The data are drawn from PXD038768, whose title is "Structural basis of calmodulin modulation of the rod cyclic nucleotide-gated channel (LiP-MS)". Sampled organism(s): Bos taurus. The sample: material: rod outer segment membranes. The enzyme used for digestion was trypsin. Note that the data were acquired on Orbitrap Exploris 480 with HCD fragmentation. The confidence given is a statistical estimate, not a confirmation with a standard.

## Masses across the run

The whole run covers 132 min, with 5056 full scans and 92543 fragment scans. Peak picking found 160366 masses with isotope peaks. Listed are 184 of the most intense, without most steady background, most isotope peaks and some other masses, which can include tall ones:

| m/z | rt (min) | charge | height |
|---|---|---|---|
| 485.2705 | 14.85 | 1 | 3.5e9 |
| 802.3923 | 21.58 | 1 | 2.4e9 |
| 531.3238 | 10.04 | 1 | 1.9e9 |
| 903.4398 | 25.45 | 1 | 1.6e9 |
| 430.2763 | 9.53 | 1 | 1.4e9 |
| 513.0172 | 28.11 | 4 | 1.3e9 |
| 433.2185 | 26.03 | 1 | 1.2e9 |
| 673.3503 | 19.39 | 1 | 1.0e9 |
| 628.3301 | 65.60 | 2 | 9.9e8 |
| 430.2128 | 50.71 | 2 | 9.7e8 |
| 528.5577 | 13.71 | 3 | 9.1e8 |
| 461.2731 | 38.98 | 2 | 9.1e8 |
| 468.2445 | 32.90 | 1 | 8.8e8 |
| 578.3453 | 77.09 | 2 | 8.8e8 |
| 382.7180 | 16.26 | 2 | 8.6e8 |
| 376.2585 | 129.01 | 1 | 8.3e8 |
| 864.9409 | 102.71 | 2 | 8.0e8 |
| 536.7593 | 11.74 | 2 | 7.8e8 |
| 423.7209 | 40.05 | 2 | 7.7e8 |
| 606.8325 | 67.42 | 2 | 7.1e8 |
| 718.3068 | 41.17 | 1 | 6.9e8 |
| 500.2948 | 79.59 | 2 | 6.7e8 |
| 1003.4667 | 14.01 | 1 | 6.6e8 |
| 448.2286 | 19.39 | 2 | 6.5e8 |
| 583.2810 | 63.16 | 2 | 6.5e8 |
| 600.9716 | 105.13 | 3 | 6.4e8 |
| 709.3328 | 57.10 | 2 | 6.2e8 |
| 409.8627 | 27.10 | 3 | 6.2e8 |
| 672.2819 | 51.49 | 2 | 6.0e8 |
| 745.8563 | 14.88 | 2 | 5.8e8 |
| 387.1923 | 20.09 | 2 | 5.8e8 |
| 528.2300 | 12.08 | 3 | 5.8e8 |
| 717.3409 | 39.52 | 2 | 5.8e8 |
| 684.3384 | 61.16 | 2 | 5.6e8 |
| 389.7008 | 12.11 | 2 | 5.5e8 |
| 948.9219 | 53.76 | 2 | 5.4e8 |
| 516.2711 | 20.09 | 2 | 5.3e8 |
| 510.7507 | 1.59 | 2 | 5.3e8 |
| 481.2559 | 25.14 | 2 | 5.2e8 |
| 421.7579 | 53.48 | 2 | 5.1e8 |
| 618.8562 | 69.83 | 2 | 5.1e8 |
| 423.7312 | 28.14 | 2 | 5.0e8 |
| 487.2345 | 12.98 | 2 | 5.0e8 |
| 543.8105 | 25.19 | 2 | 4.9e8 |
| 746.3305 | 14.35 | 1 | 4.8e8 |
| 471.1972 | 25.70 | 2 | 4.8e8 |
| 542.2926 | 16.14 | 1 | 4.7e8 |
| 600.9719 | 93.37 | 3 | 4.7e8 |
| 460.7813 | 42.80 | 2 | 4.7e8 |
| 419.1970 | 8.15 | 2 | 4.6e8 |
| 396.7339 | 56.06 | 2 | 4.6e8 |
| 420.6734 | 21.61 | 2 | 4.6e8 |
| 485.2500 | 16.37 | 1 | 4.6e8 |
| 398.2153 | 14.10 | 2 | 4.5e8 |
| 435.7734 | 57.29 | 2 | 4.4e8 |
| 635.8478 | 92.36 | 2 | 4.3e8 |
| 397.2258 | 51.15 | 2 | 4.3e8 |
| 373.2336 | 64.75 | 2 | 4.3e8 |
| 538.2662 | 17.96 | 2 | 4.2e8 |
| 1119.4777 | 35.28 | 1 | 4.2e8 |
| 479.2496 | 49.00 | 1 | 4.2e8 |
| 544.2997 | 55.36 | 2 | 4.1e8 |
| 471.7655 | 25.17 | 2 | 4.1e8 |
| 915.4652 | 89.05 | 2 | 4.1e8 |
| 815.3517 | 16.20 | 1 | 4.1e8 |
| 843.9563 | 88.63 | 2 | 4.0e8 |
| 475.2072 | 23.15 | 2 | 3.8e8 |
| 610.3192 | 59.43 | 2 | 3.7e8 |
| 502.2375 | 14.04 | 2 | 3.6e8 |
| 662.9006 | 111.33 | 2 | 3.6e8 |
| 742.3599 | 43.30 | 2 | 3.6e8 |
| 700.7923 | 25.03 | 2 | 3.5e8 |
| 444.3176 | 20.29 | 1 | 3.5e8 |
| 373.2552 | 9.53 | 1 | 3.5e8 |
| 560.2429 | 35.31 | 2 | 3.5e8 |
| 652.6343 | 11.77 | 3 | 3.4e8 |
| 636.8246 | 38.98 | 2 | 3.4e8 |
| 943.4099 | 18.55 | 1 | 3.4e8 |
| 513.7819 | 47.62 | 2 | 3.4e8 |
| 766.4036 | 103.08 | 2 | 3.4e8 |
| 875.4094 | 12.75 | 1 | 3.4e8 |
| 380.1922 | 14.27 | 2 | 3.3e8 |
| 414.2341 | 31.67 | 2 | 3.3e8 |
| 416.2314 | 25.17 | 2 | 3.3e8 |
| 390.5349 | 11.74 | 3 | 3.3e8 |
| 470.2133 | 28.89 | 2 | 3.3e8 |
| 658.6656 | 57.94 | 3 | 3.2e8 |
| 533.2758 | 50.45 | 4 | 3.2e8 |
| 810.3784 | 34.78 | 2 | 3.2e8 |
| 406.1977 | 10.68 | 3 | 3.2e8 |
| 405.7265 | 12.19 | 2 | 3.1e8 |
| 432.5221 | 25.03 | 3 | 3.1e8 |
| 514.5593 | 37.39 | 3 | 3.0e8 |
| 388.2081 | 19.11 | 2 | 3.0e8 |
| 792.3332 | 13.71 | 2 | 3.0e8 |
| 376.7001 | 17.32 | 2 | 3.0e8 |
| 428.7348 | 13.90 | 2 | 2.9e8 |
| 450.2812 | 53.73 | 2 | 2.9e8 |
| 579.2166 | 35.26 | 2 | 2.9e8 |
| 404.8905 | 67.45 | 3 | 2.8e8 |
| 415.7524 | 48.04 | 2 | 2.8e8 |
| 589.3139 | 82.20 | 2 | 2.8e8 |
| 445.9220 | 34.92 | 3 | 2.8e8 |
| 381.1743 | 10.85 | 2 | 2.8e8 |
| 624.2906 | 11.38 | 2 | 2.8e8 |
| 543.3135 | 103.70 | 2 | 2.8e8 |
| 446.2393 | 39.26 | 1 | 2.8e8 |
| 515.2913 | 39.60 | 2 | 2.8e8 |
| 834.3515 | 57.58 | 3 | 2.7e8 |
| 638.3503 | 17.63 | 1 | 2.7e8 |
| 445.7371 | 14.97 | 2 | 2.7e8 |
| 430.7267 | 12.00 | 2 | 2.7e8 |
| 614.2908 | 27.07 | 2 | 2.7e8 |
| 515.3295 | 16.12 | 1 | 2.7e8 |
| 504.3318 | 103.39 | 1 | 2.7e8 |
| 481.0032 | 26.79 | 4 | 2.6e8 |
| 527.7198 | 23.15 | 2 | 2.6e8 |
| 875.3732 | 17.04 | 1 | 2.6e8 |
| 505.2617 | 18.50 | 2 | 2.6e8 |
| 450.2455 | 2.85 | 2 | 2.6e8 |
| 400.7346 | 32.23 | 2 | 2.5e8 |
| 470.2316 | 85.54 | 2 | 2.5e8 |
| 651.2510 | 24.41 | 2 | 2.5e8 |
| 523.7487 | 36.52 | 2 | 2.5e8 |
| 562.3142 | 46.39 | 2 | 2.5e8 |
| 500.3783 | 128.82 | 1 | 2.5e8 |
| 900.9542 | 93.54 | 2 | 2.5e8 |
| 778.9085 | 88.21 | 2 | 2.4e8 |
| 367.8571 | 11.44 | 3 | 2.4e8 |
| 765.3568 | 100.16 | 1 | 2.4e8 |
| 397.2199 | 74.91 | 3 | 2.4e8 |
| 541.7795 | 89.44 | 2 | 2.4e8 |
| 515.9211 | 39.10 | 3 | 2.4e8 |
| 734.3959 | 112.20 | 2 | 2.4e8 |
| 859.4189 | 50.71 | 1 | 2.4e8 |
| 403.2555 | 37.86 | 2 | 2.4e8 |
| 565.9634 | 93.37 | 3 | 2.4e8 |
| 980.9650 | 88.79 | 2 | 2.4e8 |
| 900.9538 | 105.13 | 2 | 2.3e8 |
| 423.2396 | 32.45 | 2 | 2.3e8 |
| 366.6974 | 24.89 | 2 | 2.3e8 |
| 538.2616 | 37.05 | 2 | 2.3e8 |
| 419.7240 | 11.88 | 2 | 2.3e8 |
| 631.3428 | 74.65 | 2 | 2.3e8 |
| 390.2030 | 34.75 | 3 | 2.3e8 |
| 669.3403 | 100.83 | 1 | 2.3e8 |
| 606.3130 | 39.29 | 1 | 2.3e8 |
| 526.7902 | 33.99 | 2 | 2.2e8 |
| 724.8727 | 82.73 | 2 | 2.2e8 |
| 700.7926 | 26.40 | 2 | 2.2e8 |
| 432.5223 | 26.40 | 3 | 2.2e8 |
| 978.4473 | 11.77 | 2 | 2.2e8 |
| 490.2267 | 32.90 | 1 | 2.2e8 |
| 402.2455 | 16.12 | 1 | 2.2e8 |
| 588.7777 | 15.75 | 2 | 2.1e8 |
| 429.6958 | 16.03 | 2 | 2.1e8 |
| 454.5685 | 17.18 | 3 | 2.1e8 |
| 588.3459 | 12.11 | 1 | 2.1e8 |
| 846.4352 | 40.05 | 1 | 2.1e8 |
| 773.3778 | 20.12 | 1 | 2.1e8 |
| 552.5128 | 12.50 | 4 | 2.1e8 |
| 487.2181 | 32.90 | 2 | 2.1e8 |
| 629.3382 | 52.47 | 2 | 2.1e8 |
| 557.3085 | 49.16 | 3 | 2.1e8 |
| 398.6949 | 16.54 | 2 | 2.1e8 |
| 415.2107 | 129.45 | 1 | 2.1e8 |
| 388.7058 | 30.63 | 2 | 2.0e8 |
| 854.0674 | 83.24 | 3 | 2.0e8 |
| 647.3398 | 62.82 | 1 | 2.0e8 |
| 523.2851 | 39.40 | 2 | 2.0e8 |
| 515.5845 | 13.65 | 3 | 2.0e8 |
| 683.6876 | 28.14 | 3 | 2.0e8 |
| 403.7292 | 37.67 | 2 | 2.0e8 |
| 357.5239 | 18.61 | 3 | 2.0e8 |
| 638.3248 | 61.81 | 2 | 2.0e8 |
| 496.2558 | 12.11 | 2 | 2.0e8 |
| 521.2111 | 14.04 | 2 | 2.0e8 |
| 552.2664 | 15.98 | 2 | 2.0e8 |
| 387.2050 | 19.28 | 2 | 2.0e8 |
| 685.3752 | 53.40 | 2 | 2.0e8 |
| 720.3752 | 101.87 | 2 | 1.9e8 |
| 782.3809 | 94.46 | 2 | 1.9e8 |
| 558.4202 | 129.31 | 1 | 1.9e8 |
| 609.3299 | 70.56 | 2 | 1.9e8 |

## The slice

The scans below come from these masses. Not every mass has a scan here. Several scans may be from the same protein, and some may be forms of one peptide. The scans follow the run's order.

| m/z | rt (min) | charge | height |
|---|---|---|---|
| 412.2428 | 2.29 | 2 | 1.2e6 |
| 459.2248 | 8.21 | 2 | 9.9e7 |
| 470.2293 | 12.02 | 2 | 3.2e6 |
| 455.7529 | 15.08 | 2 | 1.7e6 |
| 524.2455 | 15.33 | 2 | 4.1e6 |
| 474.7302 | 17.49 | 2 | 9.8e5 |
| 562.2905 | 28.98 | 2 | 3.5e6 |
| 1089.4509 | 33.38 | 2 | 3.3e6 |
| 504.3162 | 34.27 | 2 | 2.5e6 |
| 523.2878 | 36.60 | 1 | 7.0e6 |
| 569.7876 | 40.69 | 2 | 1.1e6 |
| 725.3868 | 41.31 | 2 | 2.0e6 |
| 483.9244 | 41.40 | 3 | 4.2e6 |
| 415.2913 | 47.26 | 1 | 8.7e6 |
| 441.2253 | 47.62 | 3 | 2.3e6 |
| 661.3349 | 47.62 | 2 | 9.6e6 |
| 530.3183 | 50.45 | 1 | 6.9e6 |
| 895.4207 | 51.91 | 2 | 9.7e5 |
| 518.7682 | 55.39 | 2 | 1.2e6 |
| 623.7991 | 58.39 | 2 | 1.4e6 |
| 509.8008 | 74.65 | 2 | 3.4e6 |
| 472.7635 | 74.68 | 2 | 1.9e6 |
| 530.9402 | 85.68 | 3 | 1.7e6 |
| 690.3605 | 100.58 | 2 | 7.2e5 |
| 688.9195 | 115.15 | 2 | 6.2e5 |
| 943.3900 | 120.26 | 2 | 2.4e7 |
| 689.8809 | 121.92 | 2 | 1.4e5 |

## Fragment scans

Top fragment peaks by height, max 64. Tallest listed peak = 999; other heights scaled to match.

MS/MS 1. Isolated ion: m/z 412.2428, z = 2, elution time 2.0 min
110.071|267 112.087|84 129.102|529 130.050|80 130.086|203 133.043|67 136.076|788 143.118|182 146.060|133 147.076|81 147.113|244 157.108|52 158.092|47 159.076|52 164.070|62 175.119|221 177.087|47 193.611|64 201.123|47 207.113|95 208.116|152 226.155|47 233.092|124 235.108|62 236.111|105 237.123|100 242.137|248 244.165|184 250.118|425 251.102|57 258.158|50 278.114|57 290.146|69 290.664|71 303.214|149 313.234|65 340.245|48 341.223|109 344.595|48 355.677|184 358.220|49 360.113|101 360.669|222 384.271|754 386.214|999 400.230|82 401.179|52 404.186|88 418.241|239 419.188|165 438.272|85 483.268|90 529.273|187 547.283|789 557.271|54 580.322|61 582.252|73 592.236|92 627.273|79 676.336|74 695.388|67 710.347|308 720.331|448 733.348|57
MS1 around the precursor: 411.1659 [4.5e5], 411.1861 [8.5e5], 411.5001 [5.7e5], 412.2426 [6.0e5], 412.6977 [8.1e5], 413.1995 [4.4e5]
Peptide candidates: {"RTQPPPK": "98%"}
From: NADH dehydrogenase [ubiquinone] 1 alpha subcomplex subunit 7 (NDUFA7, Q05752)
Interpreted peaks: 112.087 [imm. R-NH3], 129.102 [y_1-H2O], 130.086 [y_1-NH3], 147.113 [y_1], 226.155 [y_2-H2O], 242.137 [b_4++], 244.165 [y_2], 258.158 [b_2], 290.664 [b_5++], 358.220 [a_3], 386.214 [b_3], 438.272 [y_4], 483.268 [b_4], 580.322 [b_5]

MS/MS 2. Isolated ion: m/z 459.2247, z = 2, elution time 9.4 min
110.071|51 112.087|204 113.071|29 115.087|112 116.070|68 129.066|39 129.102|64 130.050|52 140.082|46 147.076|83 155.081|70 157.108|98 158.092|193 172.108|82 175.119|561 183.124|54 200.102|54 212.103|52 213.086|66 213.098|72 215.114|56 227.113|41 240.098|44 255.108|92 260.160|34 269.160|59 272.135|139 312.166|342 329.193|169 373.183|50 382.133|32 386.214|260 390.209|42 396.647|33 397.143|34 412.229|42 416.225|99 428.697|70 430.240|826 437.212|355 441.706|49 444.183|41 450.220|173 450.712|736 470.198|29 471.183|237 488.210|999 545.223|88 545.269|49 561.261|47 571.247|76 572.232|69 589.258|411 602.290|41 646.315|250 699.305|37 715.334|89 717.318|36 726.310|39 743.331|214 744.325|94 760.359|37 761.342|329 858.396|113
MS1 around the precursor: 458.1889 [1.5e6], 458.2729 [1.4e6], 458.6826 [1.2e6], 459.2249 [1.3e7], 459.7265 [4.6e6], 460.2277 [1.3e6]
Peptide candidates: unidentified

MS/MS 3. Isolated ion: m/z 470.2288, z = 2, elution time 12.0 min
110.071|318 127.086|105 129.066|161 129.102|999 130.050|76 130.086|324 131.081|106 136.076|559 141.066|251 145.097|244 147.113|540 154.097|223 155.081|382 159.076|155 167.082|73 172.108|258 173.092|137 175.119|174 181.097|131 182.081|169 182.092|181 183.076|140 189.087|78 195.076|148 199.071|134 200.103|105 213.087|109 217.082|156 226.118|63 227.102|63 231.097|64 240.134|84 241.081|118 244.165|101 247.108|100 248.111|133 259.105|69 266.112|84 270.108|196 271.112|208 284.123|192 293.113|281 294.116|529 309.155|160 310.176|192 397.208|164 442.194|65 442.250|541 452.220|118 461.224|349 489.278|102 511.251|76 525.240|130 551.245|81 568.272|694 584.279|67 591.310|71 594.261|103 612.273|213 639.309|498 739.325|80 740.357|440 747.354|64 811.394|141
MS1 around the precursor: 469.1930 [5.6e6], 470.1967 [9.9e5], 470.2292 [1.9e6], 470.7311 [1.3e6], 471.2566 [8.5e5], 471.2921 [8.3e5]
Peptide candidates: {"QATAGNSYK": "99%"}
From: Lysosome-associated membrane glycoprotein 1 (LAMP1, Q05204)
Interpreted peaks: 129.066 [internal-AG], 129.102 [y_1-H2O], 130.086 [y_1-NH3], 136.076 [imm. Y], 145.097 [internal-AT-CO], 147.113 [y_1], 155.081 [internal-AT-H2O], 172.108 [a_2], 173.092 [internal-AT], 182.092 [b_2-H2O], 183.076 [b_2-NH3], 200.103 [b_2], 259.105 [internal-GNS], 284.123 [b_3-NH3], 310.176 [y_2], 397.208 [y_3], 461.224 [precursor-H2O++], 511.251 [y_4], 525.240 [b_6-H2O], 551.245 [y_5-NH3], 568.272 [y_5], 612.273 [b_7-H2O], 639.309 [y_6], 740.357 [y_7], 811.394 [y_8]

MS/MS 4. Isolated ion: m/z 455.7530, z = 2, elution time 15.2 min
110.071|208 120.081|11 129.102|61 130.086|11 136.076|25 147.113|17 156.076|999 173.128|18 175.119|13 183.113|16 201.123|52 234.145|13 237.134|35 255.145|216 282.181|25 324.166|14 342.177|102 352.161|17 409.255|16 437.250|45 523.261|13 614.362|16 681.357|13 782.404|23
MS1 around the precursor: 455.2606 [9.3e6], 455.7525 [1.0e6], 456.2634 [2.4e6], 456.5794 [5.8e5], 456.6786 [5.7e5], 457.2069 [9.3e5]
Peptide candidates: {"KTFNSVSK": "90%"}
From: Gamma-aminobutyric acid receptor subunit alpha-1 (GABRA1, P08219) (or a close relative)
Interpreted peaks: 120.081 [imm. F], 129.102 [y_1-H2O], 130.086 [y_1-NH3], 147.113 [y_1], 234.145 [y_2], 681.357 [y_6], 782.404 [y_7]

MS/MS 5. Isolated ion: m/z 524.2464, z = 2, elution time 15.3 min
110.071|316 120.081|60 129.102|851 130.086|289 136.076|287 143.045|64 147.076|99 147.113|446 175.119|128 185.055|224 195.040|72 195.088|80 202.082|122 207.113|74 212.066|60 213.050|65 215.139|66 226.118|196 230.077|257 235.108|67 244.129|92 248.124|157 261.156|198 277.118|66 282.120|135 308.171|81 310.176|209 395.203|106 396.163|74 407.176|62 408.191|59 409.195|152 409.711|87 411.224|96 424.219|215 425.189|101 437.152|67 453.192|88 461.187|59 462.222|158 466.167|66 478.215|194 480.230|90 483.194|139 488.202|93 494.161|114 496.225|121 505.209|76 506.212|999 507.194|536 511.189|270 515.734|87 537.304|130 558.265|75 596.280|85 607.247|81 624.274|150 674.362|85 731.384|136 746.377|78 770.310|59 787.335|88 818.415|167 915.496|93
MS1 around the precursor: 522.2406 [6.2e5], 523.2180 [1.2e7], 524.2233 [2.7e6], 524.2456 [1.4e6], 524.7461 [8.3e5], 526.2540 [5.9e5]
Peptide candidates: {"DNSGHIYNK": "99%"}
From: TMEM9 domain family member B (TMEM9B, F6RMD1)
Interpreted peaks: 110.071 [imm. H], 129.102 [y_1-H2O], 130.086 [y_1-NH3], 136.076 [imm. Y], 147.113 [y_1], 202.082 [a_2], 212.066 [b_2-H2O], 213.050 [b_2-NH3], 230.077 [b_2], 244.129 [y_2-NH3], 261.156 [y_2], 282.120 [internal-SGH], 308.171 [internal-GHI], 395.203 [internal-SGHI], 396.163 [internal-NSGH], 409.711 [y_7++], 424.219 [y_3], 483.194 [a_5], 494.161 [b_5-NH3], 511.189 [b_5], 515.734 [precursor-NH3++], 537.304 [y_4], 596.280 [a_6], 607.247 [b_6-NH3], 624.274 [b_6], 674.362 [y_5], 731.384 [y_6], 770.310 [b_7-NH3], 787.335 [b_7], 818.415 [y_7]

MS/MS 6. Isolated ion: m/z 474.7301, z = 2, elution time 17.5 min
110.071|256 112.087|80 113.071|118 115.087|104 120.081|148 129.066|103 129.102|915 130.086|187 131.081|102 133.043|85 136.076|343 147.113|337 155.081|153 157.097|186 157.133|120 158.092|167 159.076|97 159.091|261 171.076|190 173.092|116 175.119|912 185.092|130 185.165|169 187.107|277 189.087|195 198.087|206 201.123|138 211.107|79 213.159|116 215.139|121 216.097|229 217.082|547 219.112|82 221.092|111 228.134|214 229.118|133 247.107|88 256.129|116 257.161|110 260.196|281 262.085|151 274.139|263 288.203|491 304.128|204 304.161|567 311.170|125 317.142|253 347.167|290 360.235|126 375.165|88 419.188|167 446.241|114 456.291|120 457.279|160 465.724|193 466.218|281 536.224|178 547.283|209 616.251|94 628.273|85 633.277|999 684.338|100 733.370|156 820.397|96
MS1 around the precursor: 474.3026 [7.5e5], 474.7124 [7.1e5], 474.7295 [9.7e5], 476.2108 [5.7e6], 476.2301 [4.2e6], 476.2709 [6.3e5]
Peptide candidates: {"QSWKDER": "99%"}
From: Gamma-aminobutyric acid receptor subunit alpha-1 (GABRA1, P08219) (or a close relative)
Interpreted peaks: 112.087 [imm. R-NH3], 158.092 [y_1-NH3], 159.091 [imm. W], 175.119 [y_1], 198.087 [b_2-H2O], 216.097 [b_2], 304.161 [y_2], 419.188 [y_3], 465.724 [precursor-H2O++], 466.218 [precursor-NH3++], 547.283 [y_4], 628.273 [b_5-NH3], 820.397 [y_6]

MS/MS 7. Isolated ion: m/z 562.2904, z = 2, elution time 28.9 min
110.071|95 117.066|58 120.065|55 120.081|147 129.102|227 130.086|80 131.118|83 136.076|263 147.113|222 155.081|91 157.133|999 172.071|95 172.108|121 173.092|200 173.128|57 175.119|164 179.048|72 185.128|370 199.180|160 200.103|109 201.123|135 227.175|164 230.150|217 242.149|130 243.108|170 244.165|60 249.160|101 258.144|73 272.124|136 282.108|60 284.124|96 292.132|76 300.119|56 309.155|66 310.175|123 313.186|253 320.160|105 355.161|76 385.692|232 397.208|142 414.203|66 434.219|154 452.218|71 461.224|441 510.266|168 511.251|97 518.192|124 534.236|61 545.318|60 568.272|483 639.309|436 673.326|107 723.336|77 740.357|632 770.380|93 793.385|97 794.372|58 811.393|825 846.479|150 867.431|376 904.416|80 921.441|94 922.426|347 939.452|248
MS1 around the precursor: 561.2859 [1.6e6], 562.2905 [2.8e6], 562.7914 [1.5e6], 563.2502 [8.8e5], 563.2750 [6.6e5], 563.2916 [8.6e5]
Relative to scan 3, the neutral mass is about 184.12 Da heavier. The peaks in common include that scan's y_1, y_2, y_3, y_4, y_5, y_6, y_7 and y_8.
Peptide candidates: {"ALQATAGNSYK": "99%"}
From: Lysosome-associated membrane glycoprotein 1 (LAMP1, Q05204)
Interpreted peaks: 129.102 [y_1-H2O], 130.086 [y_1-NH3], 136.076 [imm. Y], 147.113 [y_1], 155.081 [internal-AT-H2O], 157.133 [a_2], 172.071 [internal-GN], 172.108 [internal-QA-CO], 173.092 [internal-AT], 185.128 [b_2], 200.103 [internal-QA], 242.149 [internal-LQ], 243.108 [internal-AGN], 310.175 [y_2], 313.186 [b_3], 320.160 [y_6++], 397.208 [y_3], 461.224 [y_9-H2O++], 511.251 [y_4], 568.272 [y_5], 639.309 [y_6], 723.336 [y_7-NH3], 740.357 [y_7], 793.385 [y_8-H2O], 794.372 [y_8-NH3], 811.393 [y_8], 921.441 [y_9-H2O], 922.426 [y_9-NH3], 939.452 [y_9]

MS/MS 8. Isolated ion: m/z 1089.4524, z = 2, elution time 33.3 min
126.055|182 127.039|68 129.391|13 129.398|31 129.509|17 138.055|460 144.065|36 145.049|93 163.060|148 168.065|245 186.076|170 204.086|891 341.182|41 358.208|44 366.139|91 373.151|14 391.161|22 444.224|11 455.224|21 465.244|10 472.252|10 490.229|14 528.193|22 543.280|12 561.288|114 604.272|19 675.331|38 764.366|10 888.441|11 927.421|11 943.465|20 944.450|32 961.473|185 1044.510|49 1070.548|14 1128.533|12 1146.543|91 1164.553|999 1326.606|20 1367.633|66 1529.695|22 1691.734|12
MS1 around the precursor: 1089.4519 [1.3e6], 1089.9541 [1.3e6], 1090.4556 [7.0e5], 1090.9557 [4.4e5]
Peptide candidates: {"EFNVNPN(+1216.42)K": "90%"}
From: Lysosome-associated membrane glycoprotein 1 (LAMP1, Q05204)
Interpreted peaks: 138.055 [oxonium HexNAc fragment], 144.065 [oxonium HexNAc fragment], 168.065 [oxonium HexNAc-2H2O], 186.076 [oxonium HexNAc-H2O], 204.086 [oxonium HexNAc], 341.182 [y_3-NH3], 358.208 [y_3], 366.139 [oxonium HexHexNAc], 373.151 [b_3-H2O], 391.161 [b_3], 455.224 [y_4-NH3], 472.252 [y_4], 490.229 [b_4], 528.193 [oxonium Hex2HexNAc], 604.272 [b_5], 961.473 [Y0], 1164.553 [Y1], 1367.633 [Y2], 1529.695 [Y3], 1691.734 [Y4]

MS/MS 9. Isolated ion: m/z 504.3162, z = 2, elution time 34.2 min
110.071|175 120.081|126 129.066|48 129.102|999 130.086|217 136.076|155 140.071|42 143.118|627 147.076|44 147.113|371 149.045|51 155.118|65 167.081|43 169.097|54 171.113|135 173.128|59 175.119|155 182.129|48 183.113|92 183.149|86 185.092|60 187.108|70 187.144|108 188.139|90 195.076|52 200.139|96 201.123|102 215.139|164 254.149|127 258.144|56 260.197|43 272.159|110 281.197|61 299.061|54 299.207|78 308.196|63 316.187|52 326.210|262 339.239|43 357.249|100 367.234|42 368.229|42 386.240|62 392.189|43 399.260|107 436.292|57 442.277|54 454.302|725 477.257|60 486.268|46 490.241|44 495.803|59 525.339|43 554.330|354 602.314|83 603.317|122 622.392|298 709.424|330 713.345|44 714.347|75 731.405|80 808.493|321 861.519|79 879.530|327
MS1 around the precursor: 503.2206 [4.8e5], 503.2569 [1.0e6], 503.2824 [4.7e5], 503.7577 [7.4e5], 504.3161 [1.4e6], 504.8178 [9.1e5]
Peptide candidates: {"KAVSPAPPIK": "99%"}
From: NADH dehydrogenase [ubiquinone] 1 alpha subcomplex subunit 7 (NDUFA7, Q05752)
Interpreted peaks: 129.102 [y_1-H2O], 130.086 [y_1-NH3], 143.118 [internal-AV-CO], 147.113 [y_1], 167.081 [internal-SP-H2O], 169.097 [internal-PA], 171.113 [internal-AV], 182.129 [b_2-H2O], 183.113 [b_2-NH3], 185.092 [internal-SP], 187.108 [internal-VS], 200.139 [b_2], 258.144 [internal-AVS], 260.197 [y_2], 281.197 [b_3-H2O], 299.207 [b_3], 308.196 [internal-PPI], 339.239 [y_3-H2O], 357.249 [y_3], 368.229 [b_4-H2O], 386.240 [b_4], 436.292 [y_4-H2O], 454.302 [y_4], 495.803 [precursor-NH3++], 525.339 [y_5], 554.330 [b_6], 622.392 [y_6], 709.424 [y_7], 731.405 [b_8-NH3], 808.493 [y_8], 861.519 [b_9], 879.530 [y_9]

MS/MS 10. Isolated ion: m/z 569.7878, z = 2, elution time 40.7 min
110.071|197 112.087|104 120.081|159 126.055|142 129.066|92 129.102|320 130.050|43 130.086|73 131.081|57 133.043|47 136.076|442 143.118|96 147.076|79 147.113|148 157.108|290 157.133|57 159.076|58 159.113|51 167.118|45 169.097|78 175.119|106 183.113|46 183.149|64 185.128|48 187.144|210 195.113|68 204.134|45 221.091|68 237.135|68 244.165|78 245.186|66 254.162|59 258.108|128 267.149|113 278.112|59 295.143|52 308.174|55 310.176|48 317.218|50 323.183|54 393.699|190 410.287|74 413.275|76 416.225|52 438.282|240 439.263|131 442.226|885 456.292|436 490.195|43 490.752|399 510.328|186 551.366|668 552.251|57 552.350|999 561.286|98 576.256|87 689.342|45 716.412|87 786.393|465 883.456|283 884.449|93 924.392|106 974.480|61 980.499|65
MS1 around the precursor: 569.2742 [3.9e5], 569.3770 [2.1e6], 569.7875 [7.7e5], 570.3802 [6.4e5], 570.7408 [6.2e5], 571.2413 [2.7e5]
Peptide candidates: {"SAPPPLC(+57.02)PSGR": "99%"}
From: 5'-3' exonuclease PLD3 (PLD3, Q2KJJ8)
Interpreted peaks: 112.087 [imm. R-NH3], 131.081 [a_2], 133.043 [imm. C(cam)], 157.108 [y_1-H2O], 159.076 [b_2], 175.119 [y_1], 393.699 [y_7++], 416.225 [y_4], 442.226 [y_8++], 490.752 [y_9++], 576.256 [y_5], 689.342 [y_6], 786.393 [y_7], 980.499 [y_9]

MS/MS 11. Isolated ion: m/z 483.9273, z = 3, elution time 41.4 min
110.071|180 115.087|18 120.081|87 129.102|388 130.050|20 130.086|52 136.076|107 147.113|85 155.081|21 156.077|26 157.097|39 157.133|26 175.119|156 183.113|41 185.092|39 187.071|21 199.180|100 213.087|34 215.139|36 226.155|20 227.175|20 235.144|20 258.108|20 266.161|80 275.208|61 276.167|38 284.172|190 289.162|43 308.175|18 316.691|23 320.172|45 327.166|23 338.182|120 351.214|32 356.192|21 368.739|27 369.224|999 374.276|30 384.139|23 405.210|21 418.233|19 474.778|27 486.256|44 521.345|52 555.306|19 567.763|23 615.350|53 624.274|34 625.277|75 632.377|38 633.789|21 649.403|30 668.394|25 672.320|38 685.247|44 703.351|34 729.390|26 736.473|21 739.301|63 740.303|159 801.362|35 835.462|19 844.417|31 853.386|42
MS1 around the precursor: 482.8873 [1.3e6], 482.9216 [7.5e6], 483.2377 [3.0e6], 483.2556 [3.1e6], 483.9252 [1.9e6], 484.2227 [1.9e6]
Peptide candidates: {"KLEDEGEQFVKK": "90%"}
From: Sterol carrier protein 2 (SCP2, P07857)
Interpreted peaks: 120.081 [imm. F], 129.102 [y_1-H2O], 130.086 [y_1-NH3], 147.113 [y_1], 275.208 [y_2], 316.691 [y_5-NH3++], 374.276 [y_3], 418.233 [y_7++], 486.256 [b_4], 521.345 [y_4], 632.377 [y_5-NH3], 649.403 [y_5], 672.320 [b_6], 801.362 [b_7], 835.462 [y_7]

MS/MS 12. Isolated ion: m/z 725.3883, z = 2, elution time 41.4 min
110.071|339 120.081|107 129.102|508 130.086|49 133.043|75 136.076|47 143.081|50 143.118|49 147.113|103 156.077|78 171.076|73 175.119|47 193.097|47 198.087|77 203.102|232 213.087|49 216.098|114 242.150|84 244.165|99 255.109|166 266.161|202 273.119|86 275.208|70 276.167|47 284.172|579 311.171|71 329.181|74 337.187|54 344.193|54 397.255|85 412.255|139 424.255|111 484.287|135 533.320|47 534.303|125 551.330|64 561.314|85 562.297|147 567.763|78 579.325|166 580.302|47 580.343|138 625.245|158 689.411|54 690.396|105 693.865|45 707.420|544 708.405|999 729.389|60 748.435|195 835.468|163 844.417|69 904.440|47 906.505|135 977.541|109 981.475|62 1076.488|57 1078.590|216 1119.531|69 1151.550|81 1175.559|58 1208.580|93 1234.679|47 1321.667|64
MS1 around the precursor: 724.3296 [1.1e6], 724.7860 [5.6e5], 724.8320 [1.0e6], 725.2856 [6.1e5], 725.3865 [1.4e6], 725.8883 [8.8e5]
Same neutral mass as scan 11, at another charge and at about the same time. Recurring here: scan 11's y_1, y_2 and y_7.
Peptide candidates: {"KLEDEGEQFVKK": "90%"}
From: Sterol carrier protein 2 (SCP2, P07857)
Interpreted peaks: 120.081 [imm. F], 129.102 [y_1-H2O], 130.086 [y_1-NH3], 147.113 [y_1], 275.208 [y_2], 835.468 [y_7], 1076.488 [b_9], 1175.559 [b_10], 1208.580 [y_10], 1321.667 [y_11]

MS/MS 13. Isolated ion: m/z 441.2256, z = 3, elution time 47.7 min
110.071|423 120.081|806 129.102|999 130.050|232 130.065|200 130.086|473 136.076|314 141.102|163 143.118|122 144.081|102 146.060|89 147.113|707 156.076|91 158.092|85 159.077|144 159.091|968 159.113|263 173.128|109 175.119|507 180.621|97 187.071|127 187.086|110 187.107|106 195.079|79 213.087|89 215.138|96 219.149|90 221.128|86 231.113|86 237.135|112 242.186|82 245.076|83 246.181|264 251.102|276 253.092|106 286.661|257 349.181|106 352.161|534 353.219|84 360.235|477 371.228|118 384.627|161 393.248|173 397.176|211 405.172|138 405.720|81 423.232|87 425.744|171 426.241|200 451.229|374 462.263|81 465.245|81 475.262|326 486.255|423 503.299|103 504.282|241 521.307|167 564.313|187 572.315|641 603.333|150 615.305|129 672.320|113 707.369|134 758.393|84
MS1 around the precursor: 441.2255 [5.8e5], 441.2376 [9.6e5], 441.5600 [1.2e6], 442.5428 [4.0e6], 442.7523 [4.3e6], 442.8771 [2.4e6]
Relative to scan 11, the neutral mass is about 128.11 Da lighter. The peaks in common include scan 11's b_4, b_6 and y_1. Moved by the same mass: scan 11's y_4 to 393.248 (y_3 here), y_5 to 521.307 (y_4 here), y_7 to 707.369 (y_6 here).
Peptide candidates: {"KLEDEGEQFVK": "99%"}
From: Sterol carrier protein 2 (SCP2, P07857)
Interpreted peaks: 120.081 [imm. F], 129.102 [y_1-H2O], 130.086 [y_1-NH3], 147.113 [y_1], 242.186 [b_2], 246.181 [y_2], 353.219 [b_3-H2O], 371.228 [b_3], 393.248 [y_3], 486.255 [b_4], 503.299 [y_4-H2O], 504.282 [y_4-NH3], 521.307 [y_4], 672.320 [b_6], 707.369 [y_6]

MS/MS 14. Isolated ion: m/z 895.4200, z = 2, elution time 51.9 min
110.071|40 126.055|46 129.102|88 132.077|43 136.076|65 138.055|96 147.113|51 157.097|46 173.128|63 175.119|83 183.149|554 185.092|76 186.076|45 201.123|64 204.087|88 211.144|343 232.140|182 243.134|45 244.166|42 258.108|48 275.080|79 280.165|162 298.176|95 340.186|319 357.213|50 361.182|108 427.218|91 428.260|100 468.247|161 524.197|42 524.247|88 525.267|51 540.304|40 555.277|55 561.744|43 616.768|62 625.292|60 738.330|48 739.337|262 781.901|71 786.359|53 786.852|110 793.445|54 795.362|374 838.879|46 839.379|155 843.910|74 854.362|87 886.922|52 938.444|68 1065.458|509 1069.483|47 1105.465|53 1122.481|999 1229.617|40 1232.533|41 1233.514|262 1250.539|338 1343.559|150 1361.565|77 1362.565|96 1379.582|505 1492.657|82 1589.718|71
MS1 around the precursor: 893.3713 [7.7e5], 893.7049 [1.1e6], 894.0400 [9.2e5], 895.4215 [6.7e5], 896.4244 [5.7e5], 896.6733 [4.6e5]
Peptide candidates: {"ISPIEQGPNDNTYEGR": "99%"}
From: Chloride channel CLIC-like protein 1 (CLCC1, Q1LZF8)
Interpreted peaks: 136.076 [imm. Y], 157.097 [internal-SP-CO], 173.128 [a_2], 175.119 [y_1], 183.149 [internal-PI-CO], 185.092 [internal-SP], 201.123 [b_2], 211.144 [internal-PI], 232.140 [y_2], 243.134 [internal-IE], 258.108 [internal-EQ], 280.165 [b_3-H2O], 298.176 [b_3], 340.186 [internal-PIE], 361.182 [y_3], 427.218 [internal-SPIE], 468.247 [internal-PIEQ], 524.247 [y_4], 525.267 [internal-PIEQG], 540.304 [b_5], 561.744 [y_10++], 616.768 [y_11-H2O++], 625.292 [y_5], 738.330 [y_13-NH3++], 739.337 [y_6], 786.359 [y_14-H2O++], 786.852 [y_14-NH3++], 795.362 [y_14++], 838.879 [y_15++], 854.362 [y_7], 1065.458 [y_9], 1122.481 [y_10], 1232.533 [y_11-H2O], 1233.514 [y_11-NH3], 1250.539 [y_11], 1361.565 [y_12-H2O], 1362.565 [y_12-NH3], 1379.582 [y_12], 1492.657 [y_13], 1589.718 [y_14]

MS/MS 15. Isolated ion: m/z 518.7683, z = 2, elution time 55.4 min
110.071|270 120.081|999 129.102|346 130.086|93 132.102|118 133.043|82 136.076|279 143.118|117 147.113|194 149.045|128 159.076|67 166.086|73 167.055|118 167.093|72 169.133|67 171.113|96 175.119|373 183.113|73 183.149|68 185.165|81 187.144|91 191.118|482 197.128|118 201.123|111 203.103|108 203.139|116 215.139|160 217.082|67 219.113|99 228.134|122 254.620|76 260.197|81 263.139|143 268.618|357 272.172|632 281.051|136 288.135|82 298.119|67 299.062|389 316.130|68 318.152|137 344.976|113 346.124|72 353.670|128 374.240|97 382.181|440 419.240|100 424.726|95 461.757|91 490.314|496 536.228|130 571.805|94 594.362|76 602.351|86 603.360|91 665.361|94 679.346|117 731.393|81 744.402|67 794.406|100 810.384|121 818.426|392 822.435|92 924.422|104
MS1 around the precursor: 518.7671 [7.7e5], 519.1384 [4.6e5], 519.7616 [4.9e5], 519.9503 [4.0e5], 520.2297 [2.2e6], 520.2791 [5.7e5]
Peptide candidates: {"AFSEEVNIK": "90%"}
From: Flotillin-2 (FLOT2, A6QLR4)
Interpreted peaks: 120.081 [imm. F], 129.102 [y_1-H2O], 130.086 [y_1-NH3], 147.113 [y_1], 191.118 [a_2], 219.113 [b_2], 260.197 [y_2], 288.135 [b_3-H2O], 346.124 [internal-SEE], 374.240 [y_3], 602.351 [y_5], 731.393 [y_6], 818.426 [y_7]

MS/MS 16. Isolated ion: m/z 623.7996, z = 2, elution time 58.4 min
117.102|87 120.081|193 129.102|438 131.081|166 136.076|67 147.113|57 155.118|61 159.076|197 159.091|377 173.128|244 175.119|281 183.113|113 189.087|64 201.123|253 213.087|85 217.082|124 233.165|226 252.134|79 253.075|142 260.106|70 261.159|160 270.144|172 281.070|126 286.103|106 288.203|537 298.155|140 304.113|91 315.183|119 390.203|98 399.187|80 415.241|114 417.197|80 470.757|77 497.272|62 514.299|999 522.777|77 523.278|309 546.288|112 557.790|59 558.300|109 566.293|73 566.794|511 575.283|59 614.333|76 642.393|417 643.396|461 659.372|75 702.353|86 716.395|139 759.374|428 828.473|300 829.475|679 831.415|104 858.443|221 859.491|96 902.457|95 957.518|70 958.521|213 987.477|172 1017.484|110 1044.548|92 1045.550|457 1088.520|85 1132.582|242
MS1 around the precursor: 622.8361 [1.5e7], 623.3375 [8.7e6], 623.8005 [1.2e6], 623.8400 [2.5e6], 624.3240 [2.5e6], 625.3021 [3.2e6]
Peptide candidates: {"SAADADGLLEER": "90%"}
From: Dopamine receptor D4 (DRD4, A0A3Q1MS41)
Interpreted peaks: 131.081 [a_2], 159.076 [b_2], 175.119 [y_1], 546.288 [y_4], 659.372 [y_5], 716.395 [y_6], 831.415 [y_7], 902.457 [y_8], 1017.484 [y_9], 1088.520 [y_10]
Looks chimeric with: LSSEWKPEIR, charge 2, m/z 622.84; its peaks: 201.123 [b_2], 288.203 [y_2], 417.197 [b_4], 514.299 [y_4], 642.393 [y_5], 828.473 [y_6], 957.518 [y_7], 1044.548 [y_8]

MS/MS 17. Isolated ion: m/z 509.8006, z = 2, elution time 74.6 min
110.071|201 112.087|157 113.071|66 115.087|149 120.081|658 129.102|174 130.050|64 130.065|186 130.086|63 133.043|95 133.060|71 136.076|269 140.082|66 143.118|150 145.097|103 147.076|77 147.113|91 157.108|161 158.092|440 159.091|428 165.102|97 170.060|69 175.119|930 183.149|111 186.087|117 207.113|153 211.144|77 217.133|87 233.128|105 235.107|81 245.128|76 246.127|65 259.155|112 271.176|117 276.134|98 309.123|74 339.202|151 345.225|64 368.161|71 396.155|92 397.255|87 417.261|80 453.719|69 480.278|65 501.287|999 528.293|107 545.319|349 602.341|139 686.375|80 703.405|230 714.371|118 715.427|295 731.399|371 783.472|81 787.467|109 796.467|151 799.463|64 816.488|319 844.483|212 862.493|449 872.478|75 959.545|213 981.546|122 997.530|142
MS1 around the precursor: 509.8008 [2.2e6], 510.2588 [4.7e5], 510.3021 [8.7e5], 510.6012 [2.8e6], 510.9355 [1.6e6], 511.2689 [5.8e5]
Peptide candidates: {"RFIQWLR": "99%"}
From: NADH dehydrogenase [ubiquinone] 1 alpha subcomplex subunit 7 (NDUFA7, Q05752)
Interpreted peaks: 112.087 [imm. R-NH3], 120.081 [imm. F], 157.108 [y_1-H2O], 158.092 [y_1-NH3], 159.091 [imm. W], 175.119 [y_1], 271.176 [y_2-NH3], 417.261 [b_3], 501.287 [precursor-NH3++], 528.293 [b_4-NH3], 545.319 [b_4], 602.341 [y_4], 703.405 [a_5], 714.371 [b_5-NH3], 715.427 [y_5], 731.399 [b_5], 816.488 [a_6], 844.483 [b_6], 862.493 [y_6]

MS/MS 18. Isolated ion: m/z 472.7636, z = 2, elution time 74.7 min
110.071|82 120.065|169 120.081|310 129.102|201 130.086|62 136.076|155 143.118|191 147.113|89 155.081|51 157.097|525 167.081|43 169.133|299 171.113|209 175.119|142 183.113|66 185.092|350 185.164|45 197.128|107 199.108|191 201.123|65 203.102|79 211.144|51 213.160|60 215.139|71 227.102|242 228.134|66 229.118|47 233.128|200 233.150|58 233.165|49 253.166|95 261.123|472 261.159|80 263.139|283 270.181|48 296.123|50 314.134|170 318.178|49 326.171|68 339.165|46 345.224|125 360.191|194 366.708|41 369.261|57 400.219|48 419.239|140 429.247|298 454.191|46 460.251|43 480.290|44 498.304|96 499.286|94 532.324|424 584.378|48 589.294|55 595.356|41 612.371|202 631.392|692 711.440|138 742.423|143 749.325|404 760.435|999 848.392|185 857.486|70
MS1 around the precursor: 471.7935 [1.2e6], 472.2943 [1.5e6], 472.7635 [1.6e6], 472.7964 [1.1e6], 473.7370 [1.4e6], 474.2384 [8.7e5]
Peptide candidates: {"SPEVLRPF": "99%"}
From: Chloride channel CLIC-like protein 1 (CLCC1, Q1LZF8)
Interpreted peaks: 120.081 [imm. F], 157.097 [a_2], 167.081 [b_2-H2O], 185.092 [b_2], 185.164 [internal-VL-CO], 199.108 [internal-PE-CO], 201.123 [internal-EV-CO], 213.160 [internal-VL], 227.102 [internal-PE], 229.118 [internal-EV], 263.139 [y_2], 296.123 [b_3-H2O], 314.134 [b_3], 326.171 [internal-PEV], 369.261 [internal-VLR], 419.239 [y_3], 429.247 [y_7++], 498.304 [internal-EVLR], 532.324 [y_4], 595.356 [internal-PEVLR], 631.392 [y_5], 742.423 [y_6-H2O], 760.435 [y_6], 857.486 [y_7]

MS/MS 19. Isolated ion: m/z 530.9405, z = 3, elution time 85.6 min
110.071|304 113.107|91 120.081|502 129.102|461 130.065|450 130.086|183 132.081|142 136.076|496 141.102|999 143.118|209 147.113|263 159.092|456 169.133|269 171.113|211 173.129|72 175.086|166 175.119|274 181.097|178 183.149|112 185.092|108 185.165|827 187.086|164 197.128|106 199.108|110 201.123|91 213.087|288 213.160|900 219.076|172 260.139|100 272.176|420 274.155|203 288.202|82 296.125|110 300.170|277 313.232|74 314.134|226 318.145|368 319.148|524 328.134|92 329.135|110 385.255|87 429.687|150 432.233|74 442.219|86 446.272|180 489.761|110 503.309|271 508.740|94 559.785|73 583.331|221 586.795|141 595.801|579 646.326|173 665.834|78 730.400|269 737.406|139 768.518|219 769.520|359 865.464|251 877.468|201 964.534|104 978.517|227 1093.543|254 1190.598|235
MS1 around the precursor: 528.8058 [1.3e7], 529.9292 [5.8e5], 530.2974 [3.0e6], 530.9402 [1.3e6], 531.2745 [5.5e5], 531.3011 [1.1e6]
Peptide candidates: {"IWTPDTFFHNGKK": "99%"}
From: Gamma-aminobutyric acid receptor subunit alpha-1 (GABRA1, P08219) (or a close relative)
Interpreted peaks: 110.071 [imm. H], 120.081 [imm. F], 129.102 [y_1-H2O], 130.086 [y_1-NH3], 147.113 [y_1], 159.092 [imm. W], 272.176 [a_2], 296.125 [internal-TPD-H2O], 300.170 [b_2], 314.134 [internal-TPD], 446.272 [y_4], 489.761 [y_8++], 583.331 [y_5], 586.795 [y_10-H2O++], 595.801 [y_10++], 646.326 [y_11++], 730.400 [y_6], 877.468 [y_7], 978.517 [y_8], 1093.543 [y_9], 1190.598 [y_10]

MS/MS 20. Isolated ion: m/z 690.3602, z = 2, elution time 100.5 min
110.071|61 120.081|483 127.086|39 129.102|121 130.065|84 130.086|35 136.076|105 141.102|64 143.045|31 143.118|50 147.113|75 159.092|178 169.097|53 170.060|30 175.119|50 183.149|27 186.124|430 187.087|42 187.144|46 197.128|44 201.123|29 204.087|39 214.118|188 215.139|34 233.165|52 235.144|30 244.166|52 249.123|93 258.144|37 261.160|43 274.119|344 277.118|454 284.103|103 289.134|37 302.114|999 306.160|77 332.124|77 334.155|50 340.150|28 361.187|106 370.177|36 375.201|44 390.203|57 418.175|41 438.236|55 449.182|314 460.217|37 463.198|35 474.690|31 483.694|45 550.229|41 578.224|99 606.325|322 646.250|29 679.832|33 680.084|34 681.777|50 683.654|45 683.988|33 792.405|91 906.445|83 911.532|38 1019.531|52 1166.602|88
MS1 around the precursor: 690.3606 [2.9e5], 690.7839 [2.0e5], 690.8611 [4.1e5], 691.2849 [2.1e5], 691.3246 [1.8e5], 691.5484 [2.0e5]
Peptide candidates: {"NVFLNWPAYQK": "99%"}
From: Leucine rich repeat, Ig-like and transmembrane domains 2 (LRIT2, E1B978)
Interpreted peaks: 120.081 [imm. F], 129.102 [y_1-H2O], 130.086 [y_1-NH3], 136.076 [imm. Y], 147.113 [y_1], 159.092 [imm. W], 186.124 [a_2], 214.118 [b_2], 258.144 [y_2-NH3], 361.187 [b_3], 375.201 [internal-FLN], 438.236 [y_3], 460.217 [internal-PAYQ], 606.325 [y_5], 792.405 [y_6], 906.445 [y_7], 1019.531 [y_8], 1166.602 [y_9]

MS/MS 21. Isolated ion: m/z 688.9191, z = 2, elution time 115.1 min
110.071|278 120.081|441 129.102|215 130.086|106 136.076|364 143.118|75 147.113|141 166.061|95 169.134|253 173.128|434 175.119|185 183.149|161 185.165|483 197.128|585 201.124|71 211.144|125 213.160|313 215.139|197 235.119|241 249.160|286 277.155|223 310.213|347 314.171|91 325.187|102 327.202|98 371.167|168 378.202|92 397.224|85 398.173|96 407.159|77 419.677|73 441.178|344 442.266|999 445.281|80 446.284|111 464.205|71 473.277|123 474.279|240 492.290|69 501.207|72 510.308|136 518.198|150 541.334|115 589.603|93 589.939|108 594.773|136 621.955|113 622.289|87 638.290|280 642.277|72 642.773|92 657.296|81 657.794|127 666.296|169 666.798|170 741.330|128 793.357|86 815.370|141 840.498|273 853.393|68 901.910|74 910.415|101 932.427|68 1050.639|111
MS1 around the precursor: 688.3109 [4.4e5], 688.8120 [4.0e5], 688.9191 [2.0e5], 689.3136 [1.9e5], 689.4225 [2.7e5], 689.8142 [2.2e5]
Peptide candidates: {"LVNPIWLVPPTK": "99%"}
From: Chloride channel CLIC-like protein 1 (CLCC1, Q1LZF8)
Interpreted peaks: 129.102 [y_1-H2O], 130.086 [y_1-NH3], 147.113 [y_1], 185.165 [a_2], 213.160 [b_2], 310.213 [internal-LVP], 325.187 [internal-NPI], 327.202 [b_3], 397.224 [internal-PIW], 442.266 [y_4], 510.308 [internal-PIWL], 541.334 [y_5], 840.498 [y_7], 1050.639 [y_9]

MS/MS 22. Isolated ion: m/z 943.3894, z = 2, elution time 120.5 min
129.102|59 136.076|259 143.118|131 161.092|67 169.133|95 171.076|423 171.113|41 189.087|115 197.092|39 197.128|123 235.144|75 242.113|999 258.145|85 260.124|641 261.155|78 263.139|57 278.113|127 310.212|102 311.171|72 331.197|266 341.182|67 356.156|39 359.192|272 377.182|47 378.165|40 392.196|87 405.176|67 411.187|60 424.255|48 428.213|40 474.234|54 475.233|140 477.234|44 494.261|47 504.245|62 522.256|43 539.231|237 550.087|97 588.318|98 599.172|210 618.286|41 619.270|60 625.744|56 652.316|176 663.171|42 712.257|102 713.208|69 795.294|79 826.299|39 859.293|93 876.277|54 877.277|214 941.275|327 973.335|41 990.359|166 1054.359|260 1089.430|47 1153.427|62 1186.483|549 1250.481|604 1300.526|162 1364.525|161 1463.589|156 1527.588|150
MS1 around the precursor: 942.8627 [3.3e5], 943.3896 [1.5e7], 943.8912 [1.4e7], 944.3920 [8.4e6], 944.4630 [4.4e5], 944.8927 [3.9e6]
Peptide candidates: no peptide assigned

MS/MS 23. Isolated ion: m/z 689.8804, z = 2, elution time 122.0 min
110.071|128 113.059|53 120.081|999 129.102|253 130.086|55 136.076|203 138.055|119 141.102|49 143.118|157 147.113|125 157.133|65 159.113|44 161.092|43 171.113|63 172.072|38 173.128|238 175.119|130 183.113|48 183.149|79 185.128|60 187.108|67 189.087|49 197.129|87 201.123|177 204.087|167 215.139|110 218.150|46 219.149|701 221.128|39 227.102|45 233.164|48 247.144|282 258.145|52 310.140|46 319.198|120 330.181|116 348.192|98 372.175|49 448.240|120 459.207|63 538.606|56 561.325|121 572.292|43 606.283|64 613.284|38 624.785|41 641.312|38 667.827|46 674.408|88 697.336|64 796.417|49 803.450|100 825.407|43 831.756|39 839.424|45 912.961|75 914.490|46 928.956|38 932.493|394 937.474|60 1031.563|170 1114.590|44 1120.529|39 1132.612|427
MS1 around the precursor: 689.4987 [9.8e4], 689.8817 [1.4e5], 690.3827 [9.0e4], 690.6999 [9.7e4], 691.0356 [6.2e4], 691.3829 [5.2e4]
Peptide candidates: {"FVTVEELLETAK": "99%"}
From: T-complex 11 like 1 (TCP11L1, A0A3Q1LT06)
Interpreted peaks: 120.081 [imm. F], 129.102 [y_1-H2O], 130.086 [y_1-NH3], 147.113 [y_1], 201.123 [y_2-NH3], 218.150 [y_2], 219.149 [a_2], 247.144 [b_2], 319.198 [y_3], 330.181 [b_3-H2O], 348.192 [b_3], 372.175 [internal-EEL], 448.240 [y_4], 459.207 [internal-TVEE], 561.325 [y_5], 674.408 [y_6], 803.450 [y_7], 914.490 [y_8-H2O], 932.493 [y_8], 1031.563 [y_9], 1114.590 [y_10-H2O], 1132.612 [y_10]

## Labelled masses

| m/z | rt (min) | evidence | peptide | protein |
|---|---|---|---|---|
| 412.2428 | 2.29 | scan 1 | RTQPPPK | NDUFA7 |
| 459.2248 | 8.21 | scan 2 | unknown | - |
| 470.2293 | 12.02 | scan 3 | QATAGNSYK | LAMP1 |
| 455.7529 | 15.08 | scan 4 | KTFNSVSK | GABRA1 (or a close relative) |
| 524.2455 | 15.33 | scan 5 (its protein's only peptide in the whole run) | DNSGHIYNK | TMEM9B (rests on one peptide) |
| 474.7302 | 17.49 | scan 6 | QSWKDER | GABRA1 (or a close relative) |
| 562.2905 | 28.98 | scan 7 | ALQATAGNSYK | LAMP1 |
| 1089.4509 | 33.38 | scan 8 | EFNVNPN(+1216.42)K | LAMP1 |
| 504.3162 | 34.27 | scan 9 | KAVSPAPPIK | NDUFA7 |
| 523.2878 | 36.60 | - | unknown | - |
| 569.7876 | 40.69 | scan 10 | SAPPPLC(+57.02)PSGR | PLD3 |
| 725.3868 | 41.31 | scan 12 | KLEDEGEQFVKK | SCP2 |
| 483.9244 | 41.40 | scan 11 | KLEDEGEQFVKK | SCP2 |
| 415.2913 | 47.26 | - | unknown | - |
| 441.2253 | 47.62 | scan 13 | KLEDEGEQFVK | SCP2 |
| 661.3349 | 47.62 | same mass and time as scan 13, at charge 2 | KLEDEGEQFVK | SCP2 |
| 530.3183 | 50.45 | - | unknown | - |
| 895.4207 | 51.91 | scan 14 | ISPIEQGPNDNTYEGR | CLCC1 |
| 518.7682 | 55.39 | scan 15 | AFSEEVNIK | FLOT2 |
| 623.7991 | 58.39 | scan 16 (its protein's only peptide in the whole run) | SAADADGLLEER | DRD4 (rests on one peptide) |
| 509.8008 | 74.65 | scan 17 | RFIQWLR | NDUFA7 |
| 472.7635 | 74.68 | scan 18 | SPEVLRPF | CLCC1 |
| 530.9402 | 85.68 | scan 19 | IWTPDTFFHNGKK | GABRA1 (or a close relative) |
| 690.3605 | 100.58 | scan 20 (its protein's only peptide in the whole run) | NVFLNWPAYQK | LRIT2 (rests on one peptide) |
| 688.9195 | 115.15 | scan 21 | LVNPIWLVPPTK | CLCC1 |
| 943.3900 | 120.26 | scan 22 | unknown | - |
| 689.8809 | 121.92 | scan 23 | FVTVEELLETAK | TCP11L1 |

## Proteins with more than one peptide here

- Scans 1, 9 and 17: 3 peptides of NADH dehydrogenase [ubiquinone] 1 alpha subcomplex subunit 7 (NDUFA7, Q05752). These scans cover residues 6-12, 34-40 and 93-102 of its 113 residues.
- Scans 3, 7 and 8: 3 peptides of Lysosome-associated membrane glycoprotein 1 (LAMP1, Q05204). These scans cover residues 247-254 and 319-329 of its 409 residues.
- Scans 4, 6 and 19: 3 peptides of Gamma-aminobutyric acid receptor subunit alpha-1 (GABRA1, P08219). These scans cover residues 95-101, 121-133 and 411-418 of its 456 residues. Each could also come from a close relative.
- Scans 11, 12 and 13: 2 peptides of Sterol carrier protein 2 (SCP2, P07857). These scans cover residues 439-450 of its 543 residues.
- Scans 14, 18 and 21: 3 peptides of Chloride channel CLIC-like protein 1 (CLCC1, Q1LZF8). These scans cover residues 287-298, 404-419 and 438-445 of its 542 residues.